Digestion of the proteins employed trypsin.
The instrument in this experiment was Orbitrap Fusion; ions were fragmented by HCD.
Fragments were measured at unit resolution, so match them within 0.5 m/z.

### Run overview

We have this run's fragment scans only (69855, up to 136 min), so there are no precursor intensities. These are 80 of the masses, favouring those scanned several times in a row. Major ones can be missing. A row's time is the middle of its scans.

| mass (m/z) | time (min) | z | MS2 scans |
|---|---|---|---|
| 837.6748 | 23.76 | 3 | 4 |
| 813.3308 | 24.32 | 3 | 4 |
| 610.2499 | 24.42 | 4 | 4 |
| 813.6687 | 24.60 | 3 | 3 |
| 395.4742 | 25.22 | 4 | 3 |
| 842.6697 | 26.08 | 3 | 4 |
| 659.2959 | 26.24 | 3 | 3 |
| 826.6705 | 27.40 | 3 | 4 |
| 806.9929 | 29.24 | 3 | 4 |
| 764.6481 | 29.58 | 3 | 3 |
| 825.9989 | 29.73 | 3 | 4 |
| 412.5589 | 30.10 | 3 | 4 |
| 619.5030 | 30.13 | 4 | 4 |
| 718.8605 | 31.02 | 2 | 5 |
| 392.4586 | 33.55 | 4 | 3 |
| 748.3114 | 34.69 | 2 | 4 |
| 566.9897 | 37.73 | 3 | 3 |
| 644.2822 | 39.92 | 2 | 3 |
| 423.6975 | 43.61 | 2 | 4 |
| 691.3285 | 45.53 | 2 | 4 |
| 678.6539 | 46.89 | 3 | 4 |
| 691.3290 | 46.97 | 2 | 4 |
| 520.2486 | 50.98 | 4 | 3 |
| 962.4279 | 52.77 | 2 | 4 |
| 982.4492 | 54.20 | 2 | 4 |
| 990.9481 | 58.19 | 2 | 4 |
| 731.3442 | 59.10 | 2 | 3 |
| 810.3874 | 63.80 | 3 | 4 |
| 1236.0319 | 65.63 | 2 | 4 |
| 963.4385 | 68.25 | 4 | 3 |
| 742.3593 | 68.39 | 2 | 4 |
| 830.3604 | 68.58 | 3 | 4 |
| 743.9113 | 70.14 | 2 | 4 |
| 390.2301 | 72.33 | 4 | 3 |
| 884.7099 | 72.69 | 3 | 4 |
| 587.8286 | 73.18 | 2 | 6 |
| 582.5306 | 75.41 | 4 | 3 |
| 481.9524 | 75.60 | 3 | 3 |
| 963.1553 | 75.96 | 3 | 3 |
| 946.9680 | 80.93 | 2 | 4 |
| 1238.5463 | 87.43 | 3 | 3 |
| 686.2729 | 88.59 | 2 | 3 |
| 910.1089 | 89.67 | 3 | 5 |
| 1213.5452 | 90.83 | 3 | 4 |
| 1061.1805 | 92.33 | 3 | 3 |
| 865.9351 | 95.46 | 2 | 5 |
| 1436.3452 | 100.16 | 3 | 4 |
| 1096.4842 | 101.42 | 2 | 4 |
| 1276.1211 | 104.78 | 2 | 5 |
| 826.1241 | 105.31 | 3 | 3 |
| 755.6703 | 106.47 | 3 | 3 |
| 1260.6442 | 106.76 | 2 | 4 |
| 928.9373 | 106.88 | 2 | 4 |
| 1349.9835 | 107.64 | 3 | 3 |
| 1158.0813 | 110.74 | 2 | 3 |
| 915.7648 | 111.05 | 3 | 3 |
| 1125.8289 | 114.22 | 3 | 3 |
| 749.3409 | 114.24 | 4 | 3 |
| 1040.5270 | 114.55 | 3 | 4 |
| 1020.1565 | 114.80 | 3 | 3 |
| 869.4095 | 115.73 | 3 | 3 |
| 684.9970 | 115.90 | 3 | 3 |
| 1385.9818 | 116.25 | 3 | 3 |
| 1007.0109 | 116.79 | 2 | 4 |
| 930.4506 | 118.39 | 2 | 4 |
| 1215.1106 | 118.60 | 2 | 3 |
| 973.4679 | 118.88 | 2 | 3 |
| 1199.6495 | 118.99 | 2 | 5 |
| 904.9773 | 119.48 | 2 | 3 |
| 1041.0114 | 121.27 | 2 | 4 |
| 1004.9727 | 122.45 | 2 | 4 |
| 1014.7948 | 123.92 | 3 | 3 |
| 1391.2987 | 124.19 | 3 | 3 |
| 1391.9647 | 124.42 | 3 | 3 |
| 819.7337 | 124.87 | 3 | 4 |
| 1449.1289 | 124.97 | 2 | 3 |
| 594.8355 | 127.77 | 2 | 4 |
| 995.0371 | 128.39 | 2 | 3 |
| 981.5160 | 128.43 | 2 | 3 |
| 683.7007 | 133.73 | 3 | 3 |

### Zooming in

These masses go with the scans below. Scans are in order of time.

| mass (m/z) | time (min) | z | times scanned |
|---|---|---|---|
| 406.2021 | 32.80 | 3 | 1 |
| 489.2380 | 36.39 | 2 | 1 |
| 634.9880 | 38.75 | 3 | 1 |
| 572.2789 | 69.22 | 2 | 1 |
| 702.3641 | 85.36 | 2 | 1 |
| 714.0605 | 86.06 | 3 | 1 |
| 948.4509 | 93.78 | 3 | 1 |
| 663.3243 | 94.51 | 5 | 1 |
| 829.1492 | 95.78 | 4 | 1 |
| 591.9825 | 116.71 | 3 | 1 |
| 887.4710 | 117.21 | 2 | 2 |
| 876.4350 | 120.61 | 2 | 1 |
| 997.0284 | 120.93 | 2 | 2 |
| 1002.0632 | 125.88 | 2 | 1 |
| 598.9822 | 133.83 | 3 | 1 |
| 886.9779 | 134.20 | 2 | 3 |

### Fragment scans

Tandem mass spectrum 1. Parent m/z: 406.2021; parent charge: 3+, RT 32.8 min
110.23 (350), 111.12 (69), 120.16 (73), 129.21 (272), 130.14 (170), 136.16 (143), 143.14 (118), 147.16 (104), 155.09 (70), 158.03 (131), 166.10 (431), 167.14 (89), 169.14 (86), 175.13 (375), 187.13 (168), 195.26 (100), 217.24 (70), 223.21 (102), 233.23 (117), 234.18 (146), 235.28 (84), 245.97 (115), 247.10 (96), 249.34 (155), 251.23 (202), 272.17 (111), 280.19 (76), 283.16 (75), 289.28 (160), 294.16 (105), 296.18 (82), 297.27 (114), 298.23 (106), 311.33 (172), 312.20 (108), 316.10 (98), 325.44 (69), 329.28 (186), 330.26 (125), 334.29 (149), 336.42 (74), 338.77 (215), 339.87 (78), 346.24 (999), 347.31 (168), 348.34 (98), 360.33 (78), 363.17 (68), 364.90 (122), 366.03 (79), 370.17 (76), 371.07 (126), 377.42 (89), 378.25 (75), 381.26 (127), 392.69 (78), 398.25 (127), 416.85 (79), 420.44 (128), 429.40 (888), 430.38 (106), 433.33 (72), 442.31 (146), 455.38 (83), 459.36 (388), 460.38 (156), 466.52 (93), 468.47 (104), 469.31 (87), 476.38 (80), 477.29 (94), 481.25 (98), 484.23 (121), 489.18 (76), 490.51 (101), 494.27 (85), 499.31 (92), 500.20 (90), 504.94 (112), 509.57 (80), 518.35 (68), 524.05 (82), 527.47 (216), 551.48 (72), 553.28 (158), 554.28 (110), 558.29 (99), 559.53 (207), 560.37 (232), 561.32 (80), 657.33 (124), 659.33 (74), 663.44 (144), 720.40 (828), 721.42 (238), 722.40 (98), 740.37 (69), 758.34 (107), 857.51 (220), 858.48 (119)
Fragment matches: 346.24 is y3; 429.40 is y8 2+; 720.40 is y7; 459.36 is y4; 175.13 is y1; 110.23 is imm H; 721.42 is y7 isotope; 560.37 is y5; 857.51 is y8; 559.53 is y10 2+; 329.28 is b6 2+ or y3-NH3; 289.28 is y2; 460.38 is y4 isotope; 249.34 is b4 2+; 442.31 is y4-NH3; 663.44 is y6; 657.33 is b6; 858.48 is y8 isotope; 758.34 is b7; 561.32 is y5 isotope; 360.33 is b3; 740.37 is b7-H2O
Best match: VM[+15.9949]LHGCTIGNR (highly likely)

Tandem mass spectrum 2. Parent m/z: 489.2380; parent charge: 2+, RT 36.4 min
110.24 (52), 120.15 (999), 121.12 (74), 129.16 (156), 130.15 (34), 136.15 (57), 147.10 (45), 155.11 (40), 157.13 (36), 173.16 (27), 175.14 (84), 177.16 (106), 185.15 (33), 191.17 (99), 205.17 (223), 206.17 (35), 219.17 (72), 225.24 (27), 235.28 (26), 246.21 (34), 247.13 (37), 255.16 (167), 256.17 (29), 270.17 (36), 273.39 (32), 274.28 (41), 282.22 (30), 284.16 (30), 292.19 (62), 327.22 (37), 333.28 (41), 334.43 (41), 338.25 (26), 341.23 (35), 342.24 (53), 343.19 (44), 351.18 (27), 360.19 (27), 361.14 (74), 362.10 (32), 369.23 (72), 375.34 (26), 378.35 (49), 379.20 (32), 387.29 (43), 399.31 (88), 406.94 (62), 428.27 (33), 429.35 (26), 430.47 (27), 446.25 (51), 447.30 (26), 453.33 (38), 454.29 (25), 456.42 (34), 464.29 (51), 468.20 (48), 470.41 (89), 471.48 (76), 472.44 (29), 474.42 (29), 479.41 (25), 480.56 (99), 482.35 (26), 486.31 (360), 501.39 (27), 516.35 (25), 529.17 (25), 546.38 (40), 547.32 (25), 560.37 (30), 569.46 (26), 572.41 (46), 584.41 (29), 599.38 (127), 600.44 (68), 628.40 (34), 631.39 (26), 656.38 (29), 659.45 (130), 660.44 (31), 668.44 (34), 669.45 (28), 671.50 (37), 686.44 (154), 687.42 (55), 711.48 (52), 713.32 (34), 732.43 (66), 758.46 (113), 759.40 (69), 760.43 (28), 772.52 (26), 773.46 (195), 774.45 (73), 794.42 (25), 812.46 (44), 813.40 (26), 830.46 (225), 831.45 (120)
Fragment matches: 486.31 is y5; 830.46 is y9; 205.17 is b2; 773.46 is y8; 255.16 is y2; 686.44 is y7; 599.38 is y6; 831.45 is y9 isotope; 177.16 is a2; 480.56 is prec-H2O 2+; 399.31 is y4; 774.45 is y8 isotope; 292.19 is b3; 687.42 is y7 isotope; 342.24 is y3; 110.24 is imm H; 812.46 is y9-H2O; 274.28 is b3-H2O; 668.44 is y7-H2O; 813.40 is y9-H2O isotope
Best match: FGSSISGSHV (almost certain)

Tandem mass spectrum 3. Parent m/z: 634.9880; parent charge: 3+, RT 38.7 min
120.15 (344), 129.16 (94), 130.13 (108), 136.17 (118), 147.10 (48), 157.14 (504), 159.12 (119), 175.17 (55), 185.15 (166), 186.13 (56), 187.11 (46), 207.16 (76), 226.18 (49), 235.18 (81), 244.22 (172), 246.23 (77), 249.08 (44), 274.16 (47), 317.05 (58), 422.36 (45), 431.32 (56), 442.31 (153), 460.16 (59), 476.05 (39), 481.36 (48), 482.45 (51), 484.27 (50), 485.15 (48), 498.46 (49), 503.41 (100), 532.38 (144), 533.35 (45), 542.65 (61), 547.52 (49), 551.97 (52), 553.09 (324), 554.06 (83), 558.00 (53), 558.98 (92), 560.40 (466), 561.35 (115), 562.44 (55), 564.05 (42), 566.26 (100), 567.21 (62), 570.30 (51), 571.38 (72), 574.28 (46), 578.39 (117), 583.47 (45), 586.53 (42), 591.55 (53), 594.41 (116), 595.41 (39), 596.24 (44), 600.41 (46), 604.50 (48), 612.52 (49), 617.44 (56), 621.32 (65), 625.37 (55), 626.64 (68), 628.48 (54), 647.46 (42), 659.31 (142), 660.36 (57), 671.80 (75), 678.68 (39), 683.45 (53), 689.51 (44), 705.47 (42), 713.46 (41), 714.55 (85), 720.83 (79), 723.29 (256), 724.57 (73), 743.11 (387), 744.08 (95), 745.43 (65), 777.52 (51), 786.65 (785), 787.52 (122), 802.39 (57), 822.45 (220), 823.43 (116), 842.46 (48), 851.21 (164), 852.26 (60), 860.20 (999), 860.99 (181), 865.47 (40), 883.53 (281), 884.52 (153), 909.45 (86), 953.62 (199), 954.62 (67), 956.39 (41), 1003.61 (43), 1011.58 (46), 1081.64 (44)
Fragment matches: nothing assigned
Best match: unidentified

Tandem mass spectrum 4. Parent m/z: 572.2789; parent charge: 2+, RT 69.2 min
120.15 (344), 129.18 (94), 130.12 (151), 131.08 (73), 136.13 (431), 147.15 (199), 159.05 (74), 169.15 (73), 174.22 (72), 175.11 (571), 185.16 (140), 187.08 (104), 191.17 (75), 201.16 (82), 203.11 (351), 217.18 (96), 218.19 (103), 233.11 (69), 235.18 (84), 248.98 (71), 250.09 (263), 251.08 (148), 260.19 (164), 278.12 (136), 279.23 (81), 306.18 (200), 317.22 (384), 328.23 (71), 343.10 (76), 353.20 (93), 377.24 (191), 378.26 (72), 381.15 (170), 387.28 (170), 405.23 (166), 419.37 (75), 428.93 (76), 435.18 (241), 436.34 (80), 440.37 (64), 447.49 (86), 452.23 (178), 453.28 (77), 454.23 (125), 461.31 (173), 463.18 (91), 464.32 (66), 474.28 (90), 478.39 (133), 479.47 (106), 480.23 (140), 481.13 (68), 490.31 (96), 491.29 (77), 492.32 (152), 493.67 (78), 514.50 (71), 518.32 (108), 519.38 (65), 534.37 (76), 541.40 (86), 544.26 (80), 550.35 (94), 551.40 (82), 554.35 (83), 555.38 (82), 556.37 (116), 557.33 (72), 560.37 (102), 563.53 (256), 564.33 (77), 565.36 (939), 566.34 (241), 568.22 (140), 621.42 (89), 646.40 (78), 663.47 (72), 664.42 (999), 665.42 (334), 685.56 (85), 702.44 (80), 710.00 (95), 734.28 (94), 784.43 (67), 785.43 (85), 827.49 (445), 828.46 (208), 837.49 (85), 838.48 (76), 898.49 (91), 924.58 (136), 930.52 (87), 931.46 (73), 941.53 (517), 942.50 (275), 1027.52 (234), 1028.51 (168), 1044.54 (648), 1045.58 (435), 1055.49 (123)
Fragment matches: 664.42 is y5; 565.36 is y4; 1044.54 is y8; 175.11 is a2; 941.53 is y7; 827.49 is y6; 1045.58 is y8 isotope; 136.13 is imm Y; 317.22 is b3; 203.11 is b2; 665.42 is y5 isotope; 942.50 is y7 isotope; 563.53 is prec-H2O 2+; 566.34 is y4 isotope; 1027.52 is y8-NH3; 828.46 is y6 isotope; 147.15 is y1; 461.31 is y3-NH3; 1028.51 is y8-NH3 isotope; 260.19 is y2; 130.12 is y1-NH3; 480.23 is b4; 185.16 is b2-H2O; 478.39 is y3; 129.18 is y1-H2O; 463.18 is b4-NH3; 646.40 is y5-H2O
Best match: VCNYVSW[+31.9898]IK (about even)

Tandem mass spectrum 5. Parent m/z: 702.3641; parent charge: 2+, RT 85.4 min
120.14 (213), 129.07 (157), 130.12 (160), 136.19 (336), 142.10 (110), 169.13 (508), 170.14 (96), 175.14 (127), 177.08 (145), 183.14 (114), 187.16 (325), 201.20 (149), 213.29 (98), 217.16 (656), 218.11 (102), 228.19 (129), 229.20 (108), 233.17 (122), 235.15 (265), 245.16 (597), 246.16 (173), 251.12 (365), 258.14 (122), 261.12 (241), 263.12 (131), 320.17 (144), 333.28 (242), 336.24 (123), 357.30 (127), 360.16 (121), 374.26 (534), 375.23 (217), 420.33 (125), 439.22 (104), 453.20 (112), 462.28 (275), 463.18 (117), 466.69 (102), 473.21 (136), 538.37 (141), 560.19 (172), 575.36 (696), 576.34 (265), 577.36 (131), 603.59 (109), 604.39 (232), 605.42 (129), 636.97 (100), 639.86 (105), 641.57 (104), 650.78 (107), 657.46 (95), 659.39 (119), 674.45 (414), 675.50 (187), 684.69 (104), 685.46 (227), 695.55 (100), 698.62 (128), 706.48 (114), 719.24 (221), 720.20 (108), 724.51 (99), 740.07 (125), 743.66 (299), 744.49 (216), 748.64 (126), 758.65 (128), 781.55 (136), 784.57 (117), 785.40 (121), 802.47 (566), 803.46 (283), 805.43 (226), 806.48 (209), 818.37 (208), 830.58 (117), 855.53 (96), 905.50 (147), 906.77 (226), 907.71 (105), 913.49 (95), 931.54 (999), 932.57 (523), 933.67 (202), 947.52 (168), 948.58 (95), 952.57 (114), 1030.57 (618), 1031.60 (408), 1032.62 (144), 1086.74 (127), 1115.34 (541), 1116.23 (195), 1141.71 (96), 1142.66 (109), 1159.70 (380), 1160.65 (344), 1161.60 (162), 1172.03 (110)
Fragment matches: 931.54 is y8; 575.36 is y5; 217.16 is a2; 1030.57 is y9; 245.16 is b2; 802.47 is y7; 374.26 is b3; 932.57 is y8 isotope; 674.45 is y6; 1031.60 is y9 isotope; 1159.70 is y10; 1160.65 is y10 isotope; 803.46 is y7 isotope; 462.28 is y4; 576.34 is y5 isotope; 333.28 is y3; 675.50 is y6 isotope; 246.16 is y2; 473.21 is b4; 175.14 is y1; 463.18 is y4 isotope; 1142.66 is y10-NH3; 913.49 is y8-H2O
Best match: LMEVEQVLESAR (almost certain)

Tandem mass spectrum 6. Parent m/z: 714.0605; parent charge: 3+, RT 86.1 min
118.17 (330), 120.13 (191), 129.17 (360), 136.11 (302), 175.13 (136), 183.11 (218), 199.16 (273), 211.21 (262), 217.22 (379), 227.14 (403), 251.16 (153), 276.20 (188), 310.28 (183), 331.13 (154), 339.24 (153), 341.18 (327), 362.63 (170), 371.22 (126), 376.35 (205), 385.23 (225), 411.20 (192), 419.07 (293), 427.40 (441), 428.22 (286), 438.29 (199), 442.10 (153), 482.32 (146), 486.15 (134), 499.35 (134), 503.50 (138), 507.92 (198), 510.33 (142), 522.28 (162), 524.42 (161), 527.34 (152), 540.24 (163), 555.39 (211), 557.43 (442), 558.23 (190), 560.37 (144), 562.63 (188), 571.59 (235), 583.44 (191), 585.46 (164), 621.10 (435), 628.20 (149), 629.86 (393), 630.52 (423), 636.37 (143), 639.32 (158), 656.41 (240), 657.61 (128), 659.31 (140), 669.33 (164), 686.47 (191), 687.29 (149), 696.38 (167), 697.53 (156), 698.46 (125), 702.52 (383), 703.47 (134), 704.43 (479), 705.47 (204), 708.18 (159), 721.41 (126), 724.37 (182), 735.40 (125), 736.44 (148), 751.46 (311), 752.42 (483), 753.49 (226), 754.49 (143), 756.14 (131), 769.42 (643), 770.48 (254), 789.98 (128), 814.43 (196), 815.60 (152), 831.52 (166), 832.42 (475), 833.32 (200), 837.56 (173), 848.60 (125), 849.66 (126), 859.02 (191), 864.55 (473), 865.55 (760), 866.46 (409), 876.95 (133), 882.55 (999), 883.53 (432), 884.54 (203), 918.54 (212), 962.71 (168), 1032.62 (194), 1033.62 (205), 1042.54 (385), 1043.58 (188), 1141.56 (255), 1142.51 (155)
Fragment matches: 882.55 is b8; 865.55 is b8-NH3; 769.42 is b7; 752.42 is b7-NH3; 864.55 is b8-H2O; 427.40 is y4; 883.53 is b8 isotope; 866.46 is b8-NH3 isotope; 629.86 is y11 2+; 702.52 is y6; 217.22 is y2; 118.17 is y1; 751.46 is b7-H2O; 199.16 is y2-H2O; 770.48 is b7 isotope; 656.41 is b6; 753.49 is b7-NH3 isotope; 385.23 is b7 2+; 918.54 is y8; 555.39 is y5; 1032.62 is y9; 411.20 is b4-NH3; 120.13 is imm F; 686.47 is y12 2+; 962.71 is b17 2+; 831.52 is y7; 639.32 is b6-NH3; 527.34 is b5; 510.33 is b5-NH3; 703.47 is y6 isotope; 499.35 is a5
Best match: QGNKVELLPENSEFKPIVV (almost certain)

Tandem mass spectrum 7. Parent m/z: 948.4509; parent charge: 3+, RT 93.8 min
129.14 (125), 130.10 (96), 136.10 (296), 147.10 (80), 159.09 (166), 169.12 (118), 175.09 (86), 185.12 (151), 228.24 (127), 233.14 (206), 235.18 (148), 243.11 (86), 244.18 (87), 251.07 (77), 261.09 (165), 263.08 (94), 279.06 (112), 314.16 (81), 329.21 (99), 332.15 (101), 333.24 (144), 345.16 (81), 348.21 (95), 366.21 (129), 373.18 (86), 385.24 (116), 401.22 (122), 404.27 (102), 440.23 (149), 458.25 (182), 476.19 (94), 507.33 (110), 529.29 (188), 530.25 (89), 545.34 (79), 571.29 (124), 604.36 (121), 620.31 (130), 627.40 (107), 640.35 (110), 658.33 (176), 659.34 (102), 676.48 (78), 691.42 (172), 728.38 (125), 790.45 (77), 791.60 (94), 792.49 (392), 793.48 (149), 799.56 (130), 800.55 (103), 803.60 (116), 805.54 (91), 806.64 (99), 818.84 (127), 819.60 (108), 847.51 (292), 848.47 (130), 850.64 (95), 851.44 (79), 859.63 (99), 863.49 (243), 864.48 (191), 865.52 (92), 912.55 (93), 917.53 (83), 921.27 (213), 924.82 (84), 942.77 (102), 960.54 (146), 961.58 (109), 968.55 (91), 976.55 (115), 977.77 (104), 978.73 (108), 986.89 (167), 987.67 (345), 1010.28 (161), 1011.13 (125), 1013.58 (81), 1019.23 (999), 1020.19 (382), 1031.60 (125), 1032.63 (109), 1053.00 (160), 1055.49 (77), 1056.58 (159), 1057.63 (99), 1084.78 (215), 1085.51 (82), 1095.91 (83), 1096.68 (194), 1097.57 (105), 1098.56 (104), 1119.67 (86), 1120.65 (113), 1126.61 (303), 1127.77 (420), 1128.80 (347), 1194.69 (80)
Fragment matches: 1019.23 is y20 2+; 1127.77 is y22 2+; 792.49 is y7; 863.49 is y8; 1084.78 is y21 2+; 921.27 is y18 2+; 233.14 is a2; 458.25 is b5-H2O; 658.33 is b7-H2O; 691.42 is y6; 261.09 is b2; 793.48 is y7 isotope; 620.31 is y5; 571.29 is b6-H2O; 401.22 is b4-H2O; 976.55 is y9; 1120.65 is y11; 507.33 is y4; 942.77 is prec-H2O 3+; 332.15 is b3; 476.19 is b5; 175.09 is y1; 243.11 is b2-H2O; 314.16 is b3-H2O; 676.48 is b7
Best match: EMASGLSMPVGFKN(deam)GTDGSLATAINAM(ox)R (highly likely)

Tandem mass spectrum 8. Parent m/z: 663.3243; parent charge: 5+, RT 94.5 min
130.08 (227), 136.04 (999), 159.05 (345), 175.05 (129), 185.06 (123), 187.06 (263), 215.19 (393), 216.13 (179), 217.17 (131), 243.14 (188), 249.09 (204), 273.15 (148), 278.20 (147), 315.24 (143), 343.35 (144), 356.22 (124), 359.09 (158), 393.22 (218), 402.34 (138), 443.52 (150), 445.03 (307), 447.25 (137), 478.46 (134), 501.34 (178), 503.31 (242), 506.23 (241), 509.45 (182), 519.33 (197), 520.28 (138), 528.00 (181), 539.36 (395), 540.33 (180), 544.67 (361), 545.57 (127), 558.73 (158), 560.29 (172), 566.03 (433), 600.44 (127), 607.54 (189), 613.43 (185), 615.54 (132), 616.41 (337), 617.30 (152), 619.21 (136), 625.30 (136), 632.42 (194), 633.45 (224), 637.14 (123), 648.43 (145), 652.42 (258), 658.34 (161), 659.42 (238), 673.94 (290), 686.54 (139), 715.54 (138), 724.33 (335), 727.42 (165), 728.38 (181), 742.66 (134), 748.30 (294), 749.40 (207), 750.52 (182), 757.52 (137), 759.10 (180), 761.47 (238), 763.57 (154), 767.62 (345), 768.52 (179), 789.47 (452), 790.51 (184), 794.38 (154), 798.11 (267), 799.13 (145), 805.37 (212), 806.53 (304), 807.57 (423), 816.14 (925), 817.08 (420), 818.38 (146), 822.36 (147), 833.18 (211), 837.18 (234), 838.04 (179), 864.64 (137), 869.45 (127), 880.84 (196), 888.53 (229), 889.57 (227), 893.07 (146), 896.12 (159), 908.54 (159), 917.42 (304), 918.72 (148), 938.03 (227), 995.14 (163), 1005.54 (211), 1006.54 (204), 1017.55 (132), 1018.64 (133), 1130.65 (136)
Fragment matches: 136.04 is imm Y; 816.14 is y14 2+; 789.47 is y6; 566.03 is y9 2+; 539.36 is y4; 215.19 is a2; 544.67 is y14 3+; 159.05 is imm W; 767.62 is y13 2+; 616.41 is y10 2+ or b5-NH3; 445.03 is y7 2+; 748.30 is b6; 652.42 is y5; 888.53 is y7; 633.45 is b5; 519.33 is b4; 243.14 is b2; 790.51 is y6 isotope; 540.33 is y4 isotope; 501.34 is b4-H2O; 995.14 is y17 2+; 402.34 is y3; 1130.65 is y9; 1017.55 is y8; 175.05 is y1; 356.22 is b3
Best match: EILYNDIYNWDNEPSTNTLEVHIHNLR (almost certain)

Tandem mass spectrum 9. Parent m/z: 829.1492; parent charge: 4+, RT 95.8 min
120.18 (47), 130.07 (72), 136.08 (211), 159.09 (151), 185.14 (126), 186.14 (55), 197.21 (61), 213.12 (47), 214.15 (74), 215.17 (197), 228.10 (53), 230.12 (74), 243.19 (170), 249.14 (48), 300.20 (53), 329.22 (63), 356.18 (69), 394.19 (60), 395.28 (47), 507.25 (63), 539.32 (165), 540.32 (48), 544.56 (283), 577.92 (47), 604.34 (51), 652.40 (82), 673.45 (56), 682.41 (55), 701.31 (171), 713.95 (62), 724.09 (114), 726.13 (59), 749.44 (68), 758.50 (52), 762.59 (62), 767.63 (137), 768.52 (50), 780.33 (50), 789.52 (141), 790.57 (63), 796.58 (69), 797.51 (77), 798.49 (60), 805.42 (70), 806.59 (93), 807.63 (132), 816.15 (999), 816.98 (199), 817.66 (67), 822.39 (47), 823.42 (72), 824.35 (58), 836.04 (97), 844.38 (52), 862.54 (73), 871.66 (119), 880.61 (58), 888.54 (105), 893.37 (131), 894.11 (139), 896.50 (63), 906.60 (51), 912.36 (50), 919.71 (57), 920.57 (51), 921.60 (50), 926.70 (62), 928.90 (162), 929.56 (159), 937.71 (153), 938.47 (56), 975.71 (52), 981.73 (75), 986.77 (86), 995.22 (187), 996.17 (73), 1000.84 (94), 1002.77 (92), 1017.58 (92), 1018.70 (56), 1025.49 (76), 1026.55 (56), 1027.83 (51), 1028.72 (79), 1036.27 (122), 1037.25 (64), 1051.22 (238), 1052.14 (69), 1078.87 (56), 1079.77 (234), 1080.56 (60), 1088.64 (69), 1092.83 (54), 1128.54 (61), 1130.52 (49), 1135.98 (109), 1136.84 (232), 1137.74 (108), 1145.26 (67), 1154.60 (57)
Against scan 8, the neutral mass is about 0.98 Da heavier. Shared peaks include scan 8's y5, y6, y7, y8, y13 2+, y14 2+, y14 3+ and y17 2+.
Fragment matches: 816.15 is y14 2+; 544.56 is y14 3+; 136.08 is imm Y; 215.17 is a2; 995.22 is y17 2+; 243.19 is b2; 539.32 is y4; 937.71 is y16 2+; 159.09 is imm W; 789.52 is y6; 767.63 is y13 2+; 871.66 is y15-H2O 2+ or y7-NH3; 724.09 is y12 2+; 888.54 is y7; 1017.58 is y8; 652.40 is y5; 1025.49 is b8; 862.54 is b7; 356.18 is b3; 749.44 is b6; 1145.26 is y19 2+; 790.57 is y6 isotope; 880.61 is y15 2+; 1018.70 is y8 isotope; 1026.55 is b8 isotope; 540.32 is y4 isotope
Best match: EILYN(deam)DIYNWDNEPSTNTLEVHIHNLR (highly likely)

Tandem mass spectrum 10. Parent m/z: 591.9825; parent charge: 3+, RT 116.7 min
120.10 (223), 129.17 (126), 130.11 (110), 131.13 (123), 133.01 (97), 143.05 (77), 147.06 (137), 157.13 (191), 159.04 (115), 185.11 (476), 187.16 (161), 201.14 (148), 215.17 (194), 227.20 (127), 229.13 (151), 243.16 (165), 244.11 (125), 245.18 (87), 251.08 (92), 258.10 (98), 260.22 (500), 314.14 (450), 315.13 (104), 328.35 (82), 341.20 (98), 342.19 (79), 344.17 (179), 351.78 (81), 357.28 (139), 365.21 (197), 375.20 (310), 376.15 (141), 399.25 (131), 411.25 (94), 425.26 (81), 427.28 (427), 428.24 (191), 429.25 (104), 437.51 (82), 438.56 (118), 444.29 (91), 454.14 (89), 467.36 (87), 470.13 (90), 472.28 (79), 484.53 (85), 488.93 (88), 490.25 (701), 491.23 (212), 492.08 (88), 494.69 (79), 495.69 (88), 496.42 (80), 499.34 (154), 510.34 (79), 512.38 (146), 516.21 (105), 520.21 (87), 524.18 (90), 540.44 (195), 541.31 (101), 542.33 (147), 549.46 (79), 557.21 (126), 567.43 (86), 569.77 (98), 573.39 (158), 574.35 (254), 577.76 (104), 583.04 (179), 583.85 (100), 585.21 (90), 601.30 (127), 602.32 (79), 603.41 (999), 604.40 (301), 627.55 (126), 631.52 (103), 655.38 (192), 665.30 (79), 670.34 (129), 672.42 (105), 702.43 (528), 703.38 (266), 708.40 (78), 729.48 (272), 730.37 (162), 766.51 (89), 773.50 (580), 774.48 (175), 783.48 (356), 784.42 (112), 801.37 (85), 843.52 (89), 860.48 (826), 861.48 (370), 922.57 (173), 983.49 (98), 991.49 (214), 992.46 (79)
Fragment matches: 603.41 is y5; 860.48 is y8; 490.25 is y4; 773.50 is y7; 702.43 is y6; 260.22 is y2; 185.11 is b2; 314.14 is b3; 427.28 is b4; 861.48 is y8 isotope; 783.48 is b7; 375.20 is y3; 604.40 is y5 isotope; 703.38 is y6 isotope; 991.49 is y9; 491.23 is y4 isotope; 540.44 is b5; 655.38 is b6; 157.13 is a2; 774.48 is y7 isotope; 243.16 is y2-NH3; 512.38 is a5; 147.06 is y1; 129.17 is y1-H2O; 784.42 is b7 isotope; 983.49 is b9-H2O; 496.42 is y9 2+; 472.28 is y4-H2O; 992.46 is y9 isotope; 665.30 is y12-H2O 2+
Best match: LAEILDQMSAVLN(deam)DLK (almost certain)

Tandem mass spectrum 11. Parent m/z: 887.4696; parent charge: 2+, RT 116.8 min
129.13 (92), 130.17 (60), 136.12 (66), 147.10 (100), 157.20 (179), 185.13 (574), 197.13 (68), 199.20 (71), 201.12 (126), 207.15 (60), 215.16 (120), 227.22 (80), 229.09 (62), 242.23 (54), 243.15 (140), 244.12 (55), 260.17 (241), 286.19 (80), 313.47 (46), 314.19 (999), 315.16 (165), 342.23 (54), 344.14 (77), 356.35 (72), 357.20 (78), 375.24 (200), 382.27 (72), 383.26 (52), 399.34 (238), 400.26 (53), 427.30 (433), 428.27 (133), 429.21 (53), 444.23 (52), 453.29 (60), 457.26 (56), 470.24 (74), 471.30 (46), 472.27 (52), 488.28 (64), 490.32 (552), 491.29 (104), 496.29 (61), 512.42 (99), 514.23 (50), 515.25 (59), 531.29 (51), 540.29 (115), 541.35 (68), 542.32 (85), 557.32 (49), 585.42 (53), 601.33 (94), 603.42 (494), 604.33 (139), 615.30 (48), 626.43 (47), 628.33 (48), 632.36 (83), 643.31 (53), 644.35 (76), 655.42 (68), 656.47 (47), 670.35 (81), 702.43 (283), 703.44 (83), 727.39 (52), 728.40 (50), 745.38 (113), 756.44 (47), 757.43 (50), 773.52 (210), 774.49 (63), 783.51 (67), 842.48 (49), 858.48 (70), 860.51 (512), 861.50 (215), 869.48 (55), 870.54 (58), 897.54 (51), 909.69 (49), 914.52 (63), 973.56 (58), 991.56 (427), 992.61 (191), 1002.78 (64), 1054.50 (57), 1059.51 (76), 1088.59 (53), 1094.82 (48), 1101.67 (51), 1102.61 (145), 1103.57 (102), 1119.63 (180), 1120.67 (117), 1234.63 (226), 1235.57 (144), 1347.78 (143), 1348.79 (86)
Same neutral mass as scan 10, in a different charge state and at about the same time. Shared peaks include scan 10's y3, y4, y5, y6, y7, y8, y9 and y9 2+.
Fragment matches: 314.19 is b3; 185.13 is b2; 490.32 is y4; 860.51 is y8; 603.42 is y5; 427.30 is b4; 991.56 is y9; 702.43 is y6; 260.17 is y2; 399.34 is a4; 1234.63 is y11; 861.50 is y8 isotope; 773.52 is y7; 375.24 is y3; 992.61 is y9 isotope; 1119.63 is y10; 157.20 is a2; 1102.61 is y10-NH3; 1235.57 is y11 isotope; 1347.78 is y12; 243.15 is y2-NH3; 604.33 is y5 isotope; 428.27 is b4 isotope; 1120.67 is y10 isotope; 540.29 is b5; 491.29 is y4 isotope; 1103.57 is y10-NH3 isotope; 147.10 is y1; 512.42 is a5; 129.13 is y1-H2O; 1348.79 is y12 isotope; 703.44 is y6 isotope; 286.19 is a3; 357.20 is y3-H2O; 655.42 is b6; 783.51 is b7; 774.49 is y7 isotope; 914.52 is b8; 496.29 is y9 2+; 1054.50 is b10-H2O; 242.23 is y2-H2O; 585.42 is y5-H2O; 472.27 is y4-H2O; 897.54 is b8-NH3; 1101.67 is y10-H2O; 842.48 is y8-H2O; 756.44 is y7-NH3
Best match: LAEILDQMSAVLN(deam)DLK (almost certain)

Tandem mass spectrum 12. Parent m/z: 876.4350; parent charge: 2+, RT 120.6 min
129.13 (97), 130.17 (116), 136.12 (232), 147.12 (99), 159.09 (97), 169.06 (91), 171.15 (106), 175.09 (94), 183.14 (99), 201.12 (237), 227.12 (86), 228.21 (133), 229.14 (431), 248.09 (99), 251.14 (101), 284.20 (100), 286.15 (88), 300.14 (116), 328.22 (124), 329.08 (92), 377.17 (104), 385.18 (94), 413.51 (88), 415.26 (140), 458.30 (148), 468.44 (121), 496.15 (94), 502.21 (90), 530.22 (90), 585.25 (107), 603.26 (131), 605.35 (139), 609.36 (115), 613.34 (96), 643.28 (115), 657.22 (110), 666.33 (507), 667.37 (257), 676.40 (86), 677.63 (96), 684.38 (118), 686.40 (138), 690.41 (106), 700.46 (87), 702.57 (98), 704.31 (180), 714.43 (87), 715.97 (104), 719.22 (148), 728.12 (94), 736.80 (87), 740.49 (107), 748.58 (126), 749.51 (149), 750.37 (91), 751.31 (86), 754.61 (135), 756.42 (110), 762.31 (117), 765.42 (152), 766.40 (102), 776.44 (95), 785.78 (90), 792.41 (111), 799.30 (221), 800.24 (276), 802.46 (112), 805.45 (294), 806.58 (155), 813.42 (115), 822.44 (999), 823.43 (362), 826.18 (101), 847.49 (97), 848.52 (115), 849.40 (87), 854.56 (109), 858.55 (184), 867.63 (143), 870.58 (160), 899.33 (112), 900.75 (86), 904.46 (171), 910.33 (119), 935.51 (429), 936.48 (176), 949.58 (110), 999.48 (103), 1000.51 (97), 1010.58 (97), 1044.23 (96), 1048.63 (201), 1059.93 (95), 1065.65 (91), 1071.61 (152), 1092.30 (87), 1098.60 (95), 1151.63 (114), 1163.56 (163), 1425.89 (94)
Fragment matches: 822.44 is y8; 666.33 is y6; 229.14 is b2; 935.51 is y9; 823.43 is y8 isotope; 805.45 is y8-NH3; 667.37 is y6 isotope; 201.12 is a2; 136.12 is imm Y; 1048.63 is y10; 704.31 is b7; 936.48 is y9 isotope; 1163.56 is y11; 806.58 is y8-NH3 isotope; 765.42 is y7; 458.30 is a5; 867.63 is prec-H2O 2+; 415.26 is b4; 686.40 is b7-H2O; 228.21 is y2-H2O; 328.22 is b3; 300.14 is a3; 609.36 is y5; 175.09 is y1; 676.40 is a7
Best match: DLVSACDLLGVGAEYAR (highly likely)

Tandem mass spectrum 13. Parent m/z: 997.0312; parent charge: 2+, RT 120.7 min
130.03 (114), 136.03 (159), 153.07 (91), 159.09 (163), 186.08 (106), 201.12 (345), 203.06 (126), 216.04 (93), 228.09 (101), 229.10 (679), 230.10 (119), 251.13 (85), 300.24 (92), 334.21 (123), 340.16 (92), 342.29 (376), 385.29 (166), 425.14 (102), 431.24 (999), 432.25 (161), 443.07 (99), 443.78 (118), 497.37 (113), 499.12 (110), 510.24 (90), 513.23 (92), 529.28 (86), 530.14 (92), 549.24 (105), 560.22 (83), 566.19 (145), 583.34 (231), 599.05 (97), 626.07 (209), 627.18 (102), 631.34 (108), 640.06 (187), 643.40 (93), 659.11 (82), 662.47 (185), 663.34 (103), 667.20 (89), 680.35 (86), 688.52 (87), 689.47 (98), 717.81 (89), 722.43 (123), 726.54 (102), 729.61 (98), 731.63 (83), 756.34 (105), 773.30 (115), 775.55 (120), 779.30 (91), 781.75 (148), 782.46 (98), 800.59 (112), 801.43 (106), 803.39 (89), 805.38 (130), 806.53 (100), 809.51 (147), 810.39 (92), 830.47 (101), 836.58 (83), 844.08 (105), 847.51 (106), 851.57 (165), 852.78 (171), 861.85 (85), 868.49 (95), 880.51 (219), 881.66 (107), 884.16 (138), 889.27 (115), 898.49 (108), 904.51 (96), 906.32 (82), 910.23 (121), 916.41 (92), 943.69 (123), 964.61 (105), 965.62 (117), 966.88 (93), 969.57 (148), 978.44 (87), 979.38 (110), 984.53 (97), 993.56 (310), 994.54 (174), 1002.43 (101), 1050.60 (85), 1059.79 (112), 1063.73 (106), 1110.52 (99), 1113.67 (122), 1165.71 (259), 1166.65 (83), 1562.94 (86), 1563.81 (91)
Fragment matches: 431.24 is y4; 993.56 is b9; 1165.71 is b11; 880.51 is b8; 662.47 is b6; 994.54 is b9 isotope; 432.25 is y4 isotope; 809.51 is b7; 203.06 is y2; 334.21 is y3; 1113.67 is y11; 881.66 is b8 isotope; 549.24 is b5; 663.34 is b6 isotope; 216.04 is b2; 810.39 is b7 isotope; 1562.94 is b15; 1050.60 is b10
Best match: TNVPHIFAIGDIVGQPMLA (almost certain)

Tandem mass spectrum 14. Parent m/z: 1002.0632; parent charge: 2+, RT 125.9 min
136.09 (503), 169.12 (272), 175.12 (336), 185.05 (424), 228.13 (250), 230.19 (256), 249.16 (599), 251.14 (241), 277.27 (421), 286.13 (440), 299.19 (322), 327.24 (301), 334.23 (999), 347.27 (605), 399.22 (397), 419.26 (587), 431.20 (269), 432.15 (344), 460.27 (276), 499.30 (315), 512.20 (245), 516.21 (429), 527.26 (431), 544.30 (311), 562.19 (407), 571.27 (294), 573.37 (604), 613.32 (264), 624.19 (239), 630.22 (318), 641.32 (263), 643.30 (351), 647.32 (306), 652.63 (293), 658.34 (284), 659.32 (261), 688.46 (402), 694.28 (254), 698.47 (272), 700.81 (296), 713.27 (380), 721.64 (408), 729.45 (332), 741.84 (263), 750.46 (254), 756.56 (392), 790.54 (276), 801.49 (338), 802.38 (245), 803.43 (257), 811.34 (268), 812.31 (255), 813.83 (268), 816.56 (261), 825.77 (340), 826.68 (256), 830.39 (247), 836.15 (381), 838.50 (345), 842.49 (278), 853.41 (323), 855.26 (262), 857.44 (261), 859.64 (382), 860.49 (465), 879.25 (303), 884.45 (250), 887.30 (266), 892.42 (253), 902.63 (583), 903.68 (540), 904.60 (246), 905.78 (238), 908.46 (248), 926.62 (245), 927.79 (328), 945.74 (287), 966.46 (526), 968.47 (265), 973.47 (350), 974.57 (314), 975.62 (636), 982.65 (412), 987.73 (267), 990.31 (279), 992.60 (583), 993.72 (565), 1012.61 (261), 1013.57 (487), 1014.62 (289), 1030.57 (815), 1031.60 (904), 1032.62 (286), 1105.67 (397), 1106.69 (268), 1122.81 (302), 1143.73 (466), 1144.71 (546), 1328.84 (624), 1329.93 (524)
Fragment matches: 334.23 is b3; 1030.57 is y9; 1328.84 is y12; 347.27 is y3; 573.37 is y5; 249.16 is a2; 902.63 is y8; 1329.93 is y12 isotope; 1143.73 is y10; 860.49 is b8; 277.27 is b2; 721.64 is y13 2+; 562.19 is b5; 688.46 is y6; 801.49 is y7; 175.12 is y1; 544.30 is b5-H2O; 842.49 is b8-H2O; 460.27 is y4; 1012.61 is y9-H2O; 228.13 is y2-H2O
Best match: YLGIDIGQIQTLDLITAR (almost certain)

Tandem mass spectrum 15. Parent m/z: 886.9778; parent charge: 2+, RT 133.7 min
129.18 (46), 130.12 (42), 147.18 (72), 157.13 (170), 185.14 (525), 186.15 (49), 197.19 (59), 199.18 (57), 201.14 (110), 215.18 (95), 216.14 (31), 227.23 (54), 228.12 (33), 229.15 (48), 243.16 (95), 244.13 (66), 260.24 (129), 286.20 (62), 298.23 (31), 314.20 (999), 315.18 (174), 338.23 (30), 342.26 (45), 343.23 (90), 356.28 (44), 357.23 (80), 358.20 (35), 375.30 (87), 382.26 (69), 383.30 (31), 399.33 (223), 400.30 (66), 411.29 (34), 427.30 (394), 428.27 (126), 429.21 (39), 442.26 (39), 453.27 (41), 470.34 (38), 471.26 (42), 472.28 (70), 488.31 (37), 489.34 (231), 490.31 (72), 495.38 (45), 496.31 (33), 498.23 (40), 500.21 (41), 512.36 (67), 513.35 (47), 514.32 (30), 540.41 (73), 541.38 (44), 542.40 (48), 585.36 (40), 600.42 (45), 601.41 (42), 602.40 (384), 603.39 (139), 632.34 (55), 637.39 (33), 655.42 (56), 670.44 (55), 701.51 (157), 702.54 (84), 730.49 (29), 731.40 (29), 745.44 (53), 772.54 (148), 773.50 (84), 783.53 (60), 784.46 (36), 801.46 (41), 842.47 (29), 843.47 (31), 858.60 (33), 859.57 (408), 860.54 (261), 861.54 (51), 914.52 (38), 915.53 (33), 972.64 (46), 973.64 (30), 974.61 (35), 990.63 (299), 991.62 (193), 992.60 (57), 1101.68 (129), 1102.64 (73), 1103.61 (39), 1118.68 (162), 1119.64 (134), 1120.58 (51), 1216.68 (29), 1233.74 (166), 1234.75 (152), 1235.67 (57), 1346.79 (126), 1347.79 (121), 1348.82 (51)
Against scan 11, this peptide measures about 0.98 Da lighter. Recurring here: scan 11's b4, b5, b6, b7, b8, y1, y2 and y3.
Fragment matches: 314.20 is b3; 185.14 is b2; 859.57 is y8; 427.30 is b4; 602.40 is y5; 990.63 is y9; 860.54 is y8 isotope; 489.34 is y4; 399.33 is a4; 991.62 is y9 isotope; 157.13 is a2; 1233.74 is y11; 1118.68 is y10; 701.51 is y6; 1234.75 is y11 isotope; 772.54 is y7; 603.39 is y5 isotope; 1119.64 is y10 isotope; 260.24 is y2; 1101.68 is y10-NH3; 428.27 is b4 isotope; 1346.79 is y12; 1347.79 is y12 isotope; 243.16 is y2-NH3; 375.30 is y3; 702.54 is y6 isotope; 773.50 is y7 isotope; 357.23 is y3-H2O; 1102.64 is y10-NH3 isotope; 540.41 is b5; 490.31 is y4 isotope; 147.18 is y1; 472.28 is y4-NH3; 512.36 is a5; 286.20 is a3; 783.53 is b7; 655.42 is b6; 129.18 is y1-H2O; 972.64 is y9-H2O; 471.26 is y4-H2O; 585.36 is y5-NH3; 914.52 is b8; 784.46 is b7 isotope; 637.39 is b6-H2O; 1216.68 is y11-NH3; 730.49 is y13 2+
Best match: LAEILDQMSAVLNDLK (almost certain)

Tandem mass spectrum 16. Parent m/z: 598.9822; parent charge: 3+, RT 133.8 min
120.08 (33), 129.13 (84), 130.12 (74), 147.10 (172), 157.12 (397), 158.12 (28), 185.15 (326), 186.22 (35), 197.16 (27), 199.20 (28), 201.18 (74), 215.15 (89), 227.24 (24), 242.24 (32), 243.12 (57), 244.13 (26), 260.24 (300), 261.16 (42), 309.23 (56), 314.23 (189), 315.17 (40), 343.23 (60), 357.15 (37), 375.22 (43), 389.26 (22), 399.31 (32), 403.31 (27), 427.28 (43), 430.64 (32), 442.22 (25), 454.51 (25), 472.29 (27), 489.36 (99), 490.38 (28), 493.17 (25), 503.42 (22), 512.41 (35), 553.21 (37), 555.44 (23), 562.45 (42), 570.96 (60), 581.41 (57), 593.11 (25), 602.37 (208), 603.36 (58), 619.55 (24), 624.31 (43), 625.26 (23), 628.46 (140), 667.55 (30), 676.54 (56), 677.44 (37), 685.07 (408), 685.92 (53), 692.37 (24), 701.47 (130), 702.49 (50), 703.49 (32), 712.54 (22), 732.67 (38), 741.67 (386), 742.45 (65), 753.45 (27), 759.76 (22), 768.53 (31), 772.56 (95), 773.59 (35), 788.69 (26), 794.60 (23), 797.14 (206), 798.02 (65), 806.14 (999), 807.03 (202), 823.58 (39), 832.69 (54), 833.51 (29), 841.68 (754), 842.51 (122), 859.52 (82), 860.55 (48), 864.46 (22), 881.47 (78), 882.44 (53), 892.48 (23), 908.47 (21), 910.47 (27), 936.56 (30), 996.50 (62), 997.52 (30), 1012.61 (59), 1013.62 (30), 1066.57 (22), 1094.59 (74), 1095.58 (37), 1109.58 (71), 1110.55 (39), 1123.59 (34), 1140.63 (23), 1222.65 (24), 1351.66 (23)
Fragment matches: nothing assigned
Best match: unassigned

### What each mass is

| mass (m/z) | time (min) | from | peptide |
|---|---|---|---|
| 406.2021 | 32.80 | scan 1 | VM[+15.9949]LHGCTIGNR |
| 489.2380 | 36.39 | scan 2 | FGSSISGSHV |
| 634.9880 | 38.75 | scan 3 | unassigned |
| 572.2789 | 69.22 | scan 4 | VCNYVSW[+31.9898]IK (only a guess) |
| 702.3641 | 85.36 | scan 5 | LMEVEQVLESAR |
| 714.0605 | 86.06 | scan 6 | QGNKVELLPENSEFKPIVV |
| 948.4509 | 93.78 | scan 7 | EMASGLSMPVGFKN(deam)GTDGSLATAINAM(ox)R |
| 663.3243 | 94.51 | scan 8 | EILYNDIYNWDNEPSTNTLEVHIHNLR |
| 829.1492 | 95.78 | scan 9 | EILYN(deam)DIYNWDNEPSTNTLEVHIHNLR |
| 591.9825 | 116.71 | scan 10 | LAEILDQMSAVLN(deam)DLK |
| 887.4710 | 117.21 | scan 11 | LAEILDQMSAVLN(deam)DLK |
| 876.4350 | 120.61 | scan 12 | DLVSACDLLGVGAEYAR |
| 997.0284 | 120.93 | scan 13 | TNVPHIFAIGDIVGQPMLA |
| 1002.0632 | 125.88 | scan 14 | YLGIDIGQIQTLDLITAR |
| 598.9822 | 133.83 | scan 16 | unassigned |
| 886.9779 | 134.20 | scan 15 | LAEILDQMSAVLNDLK |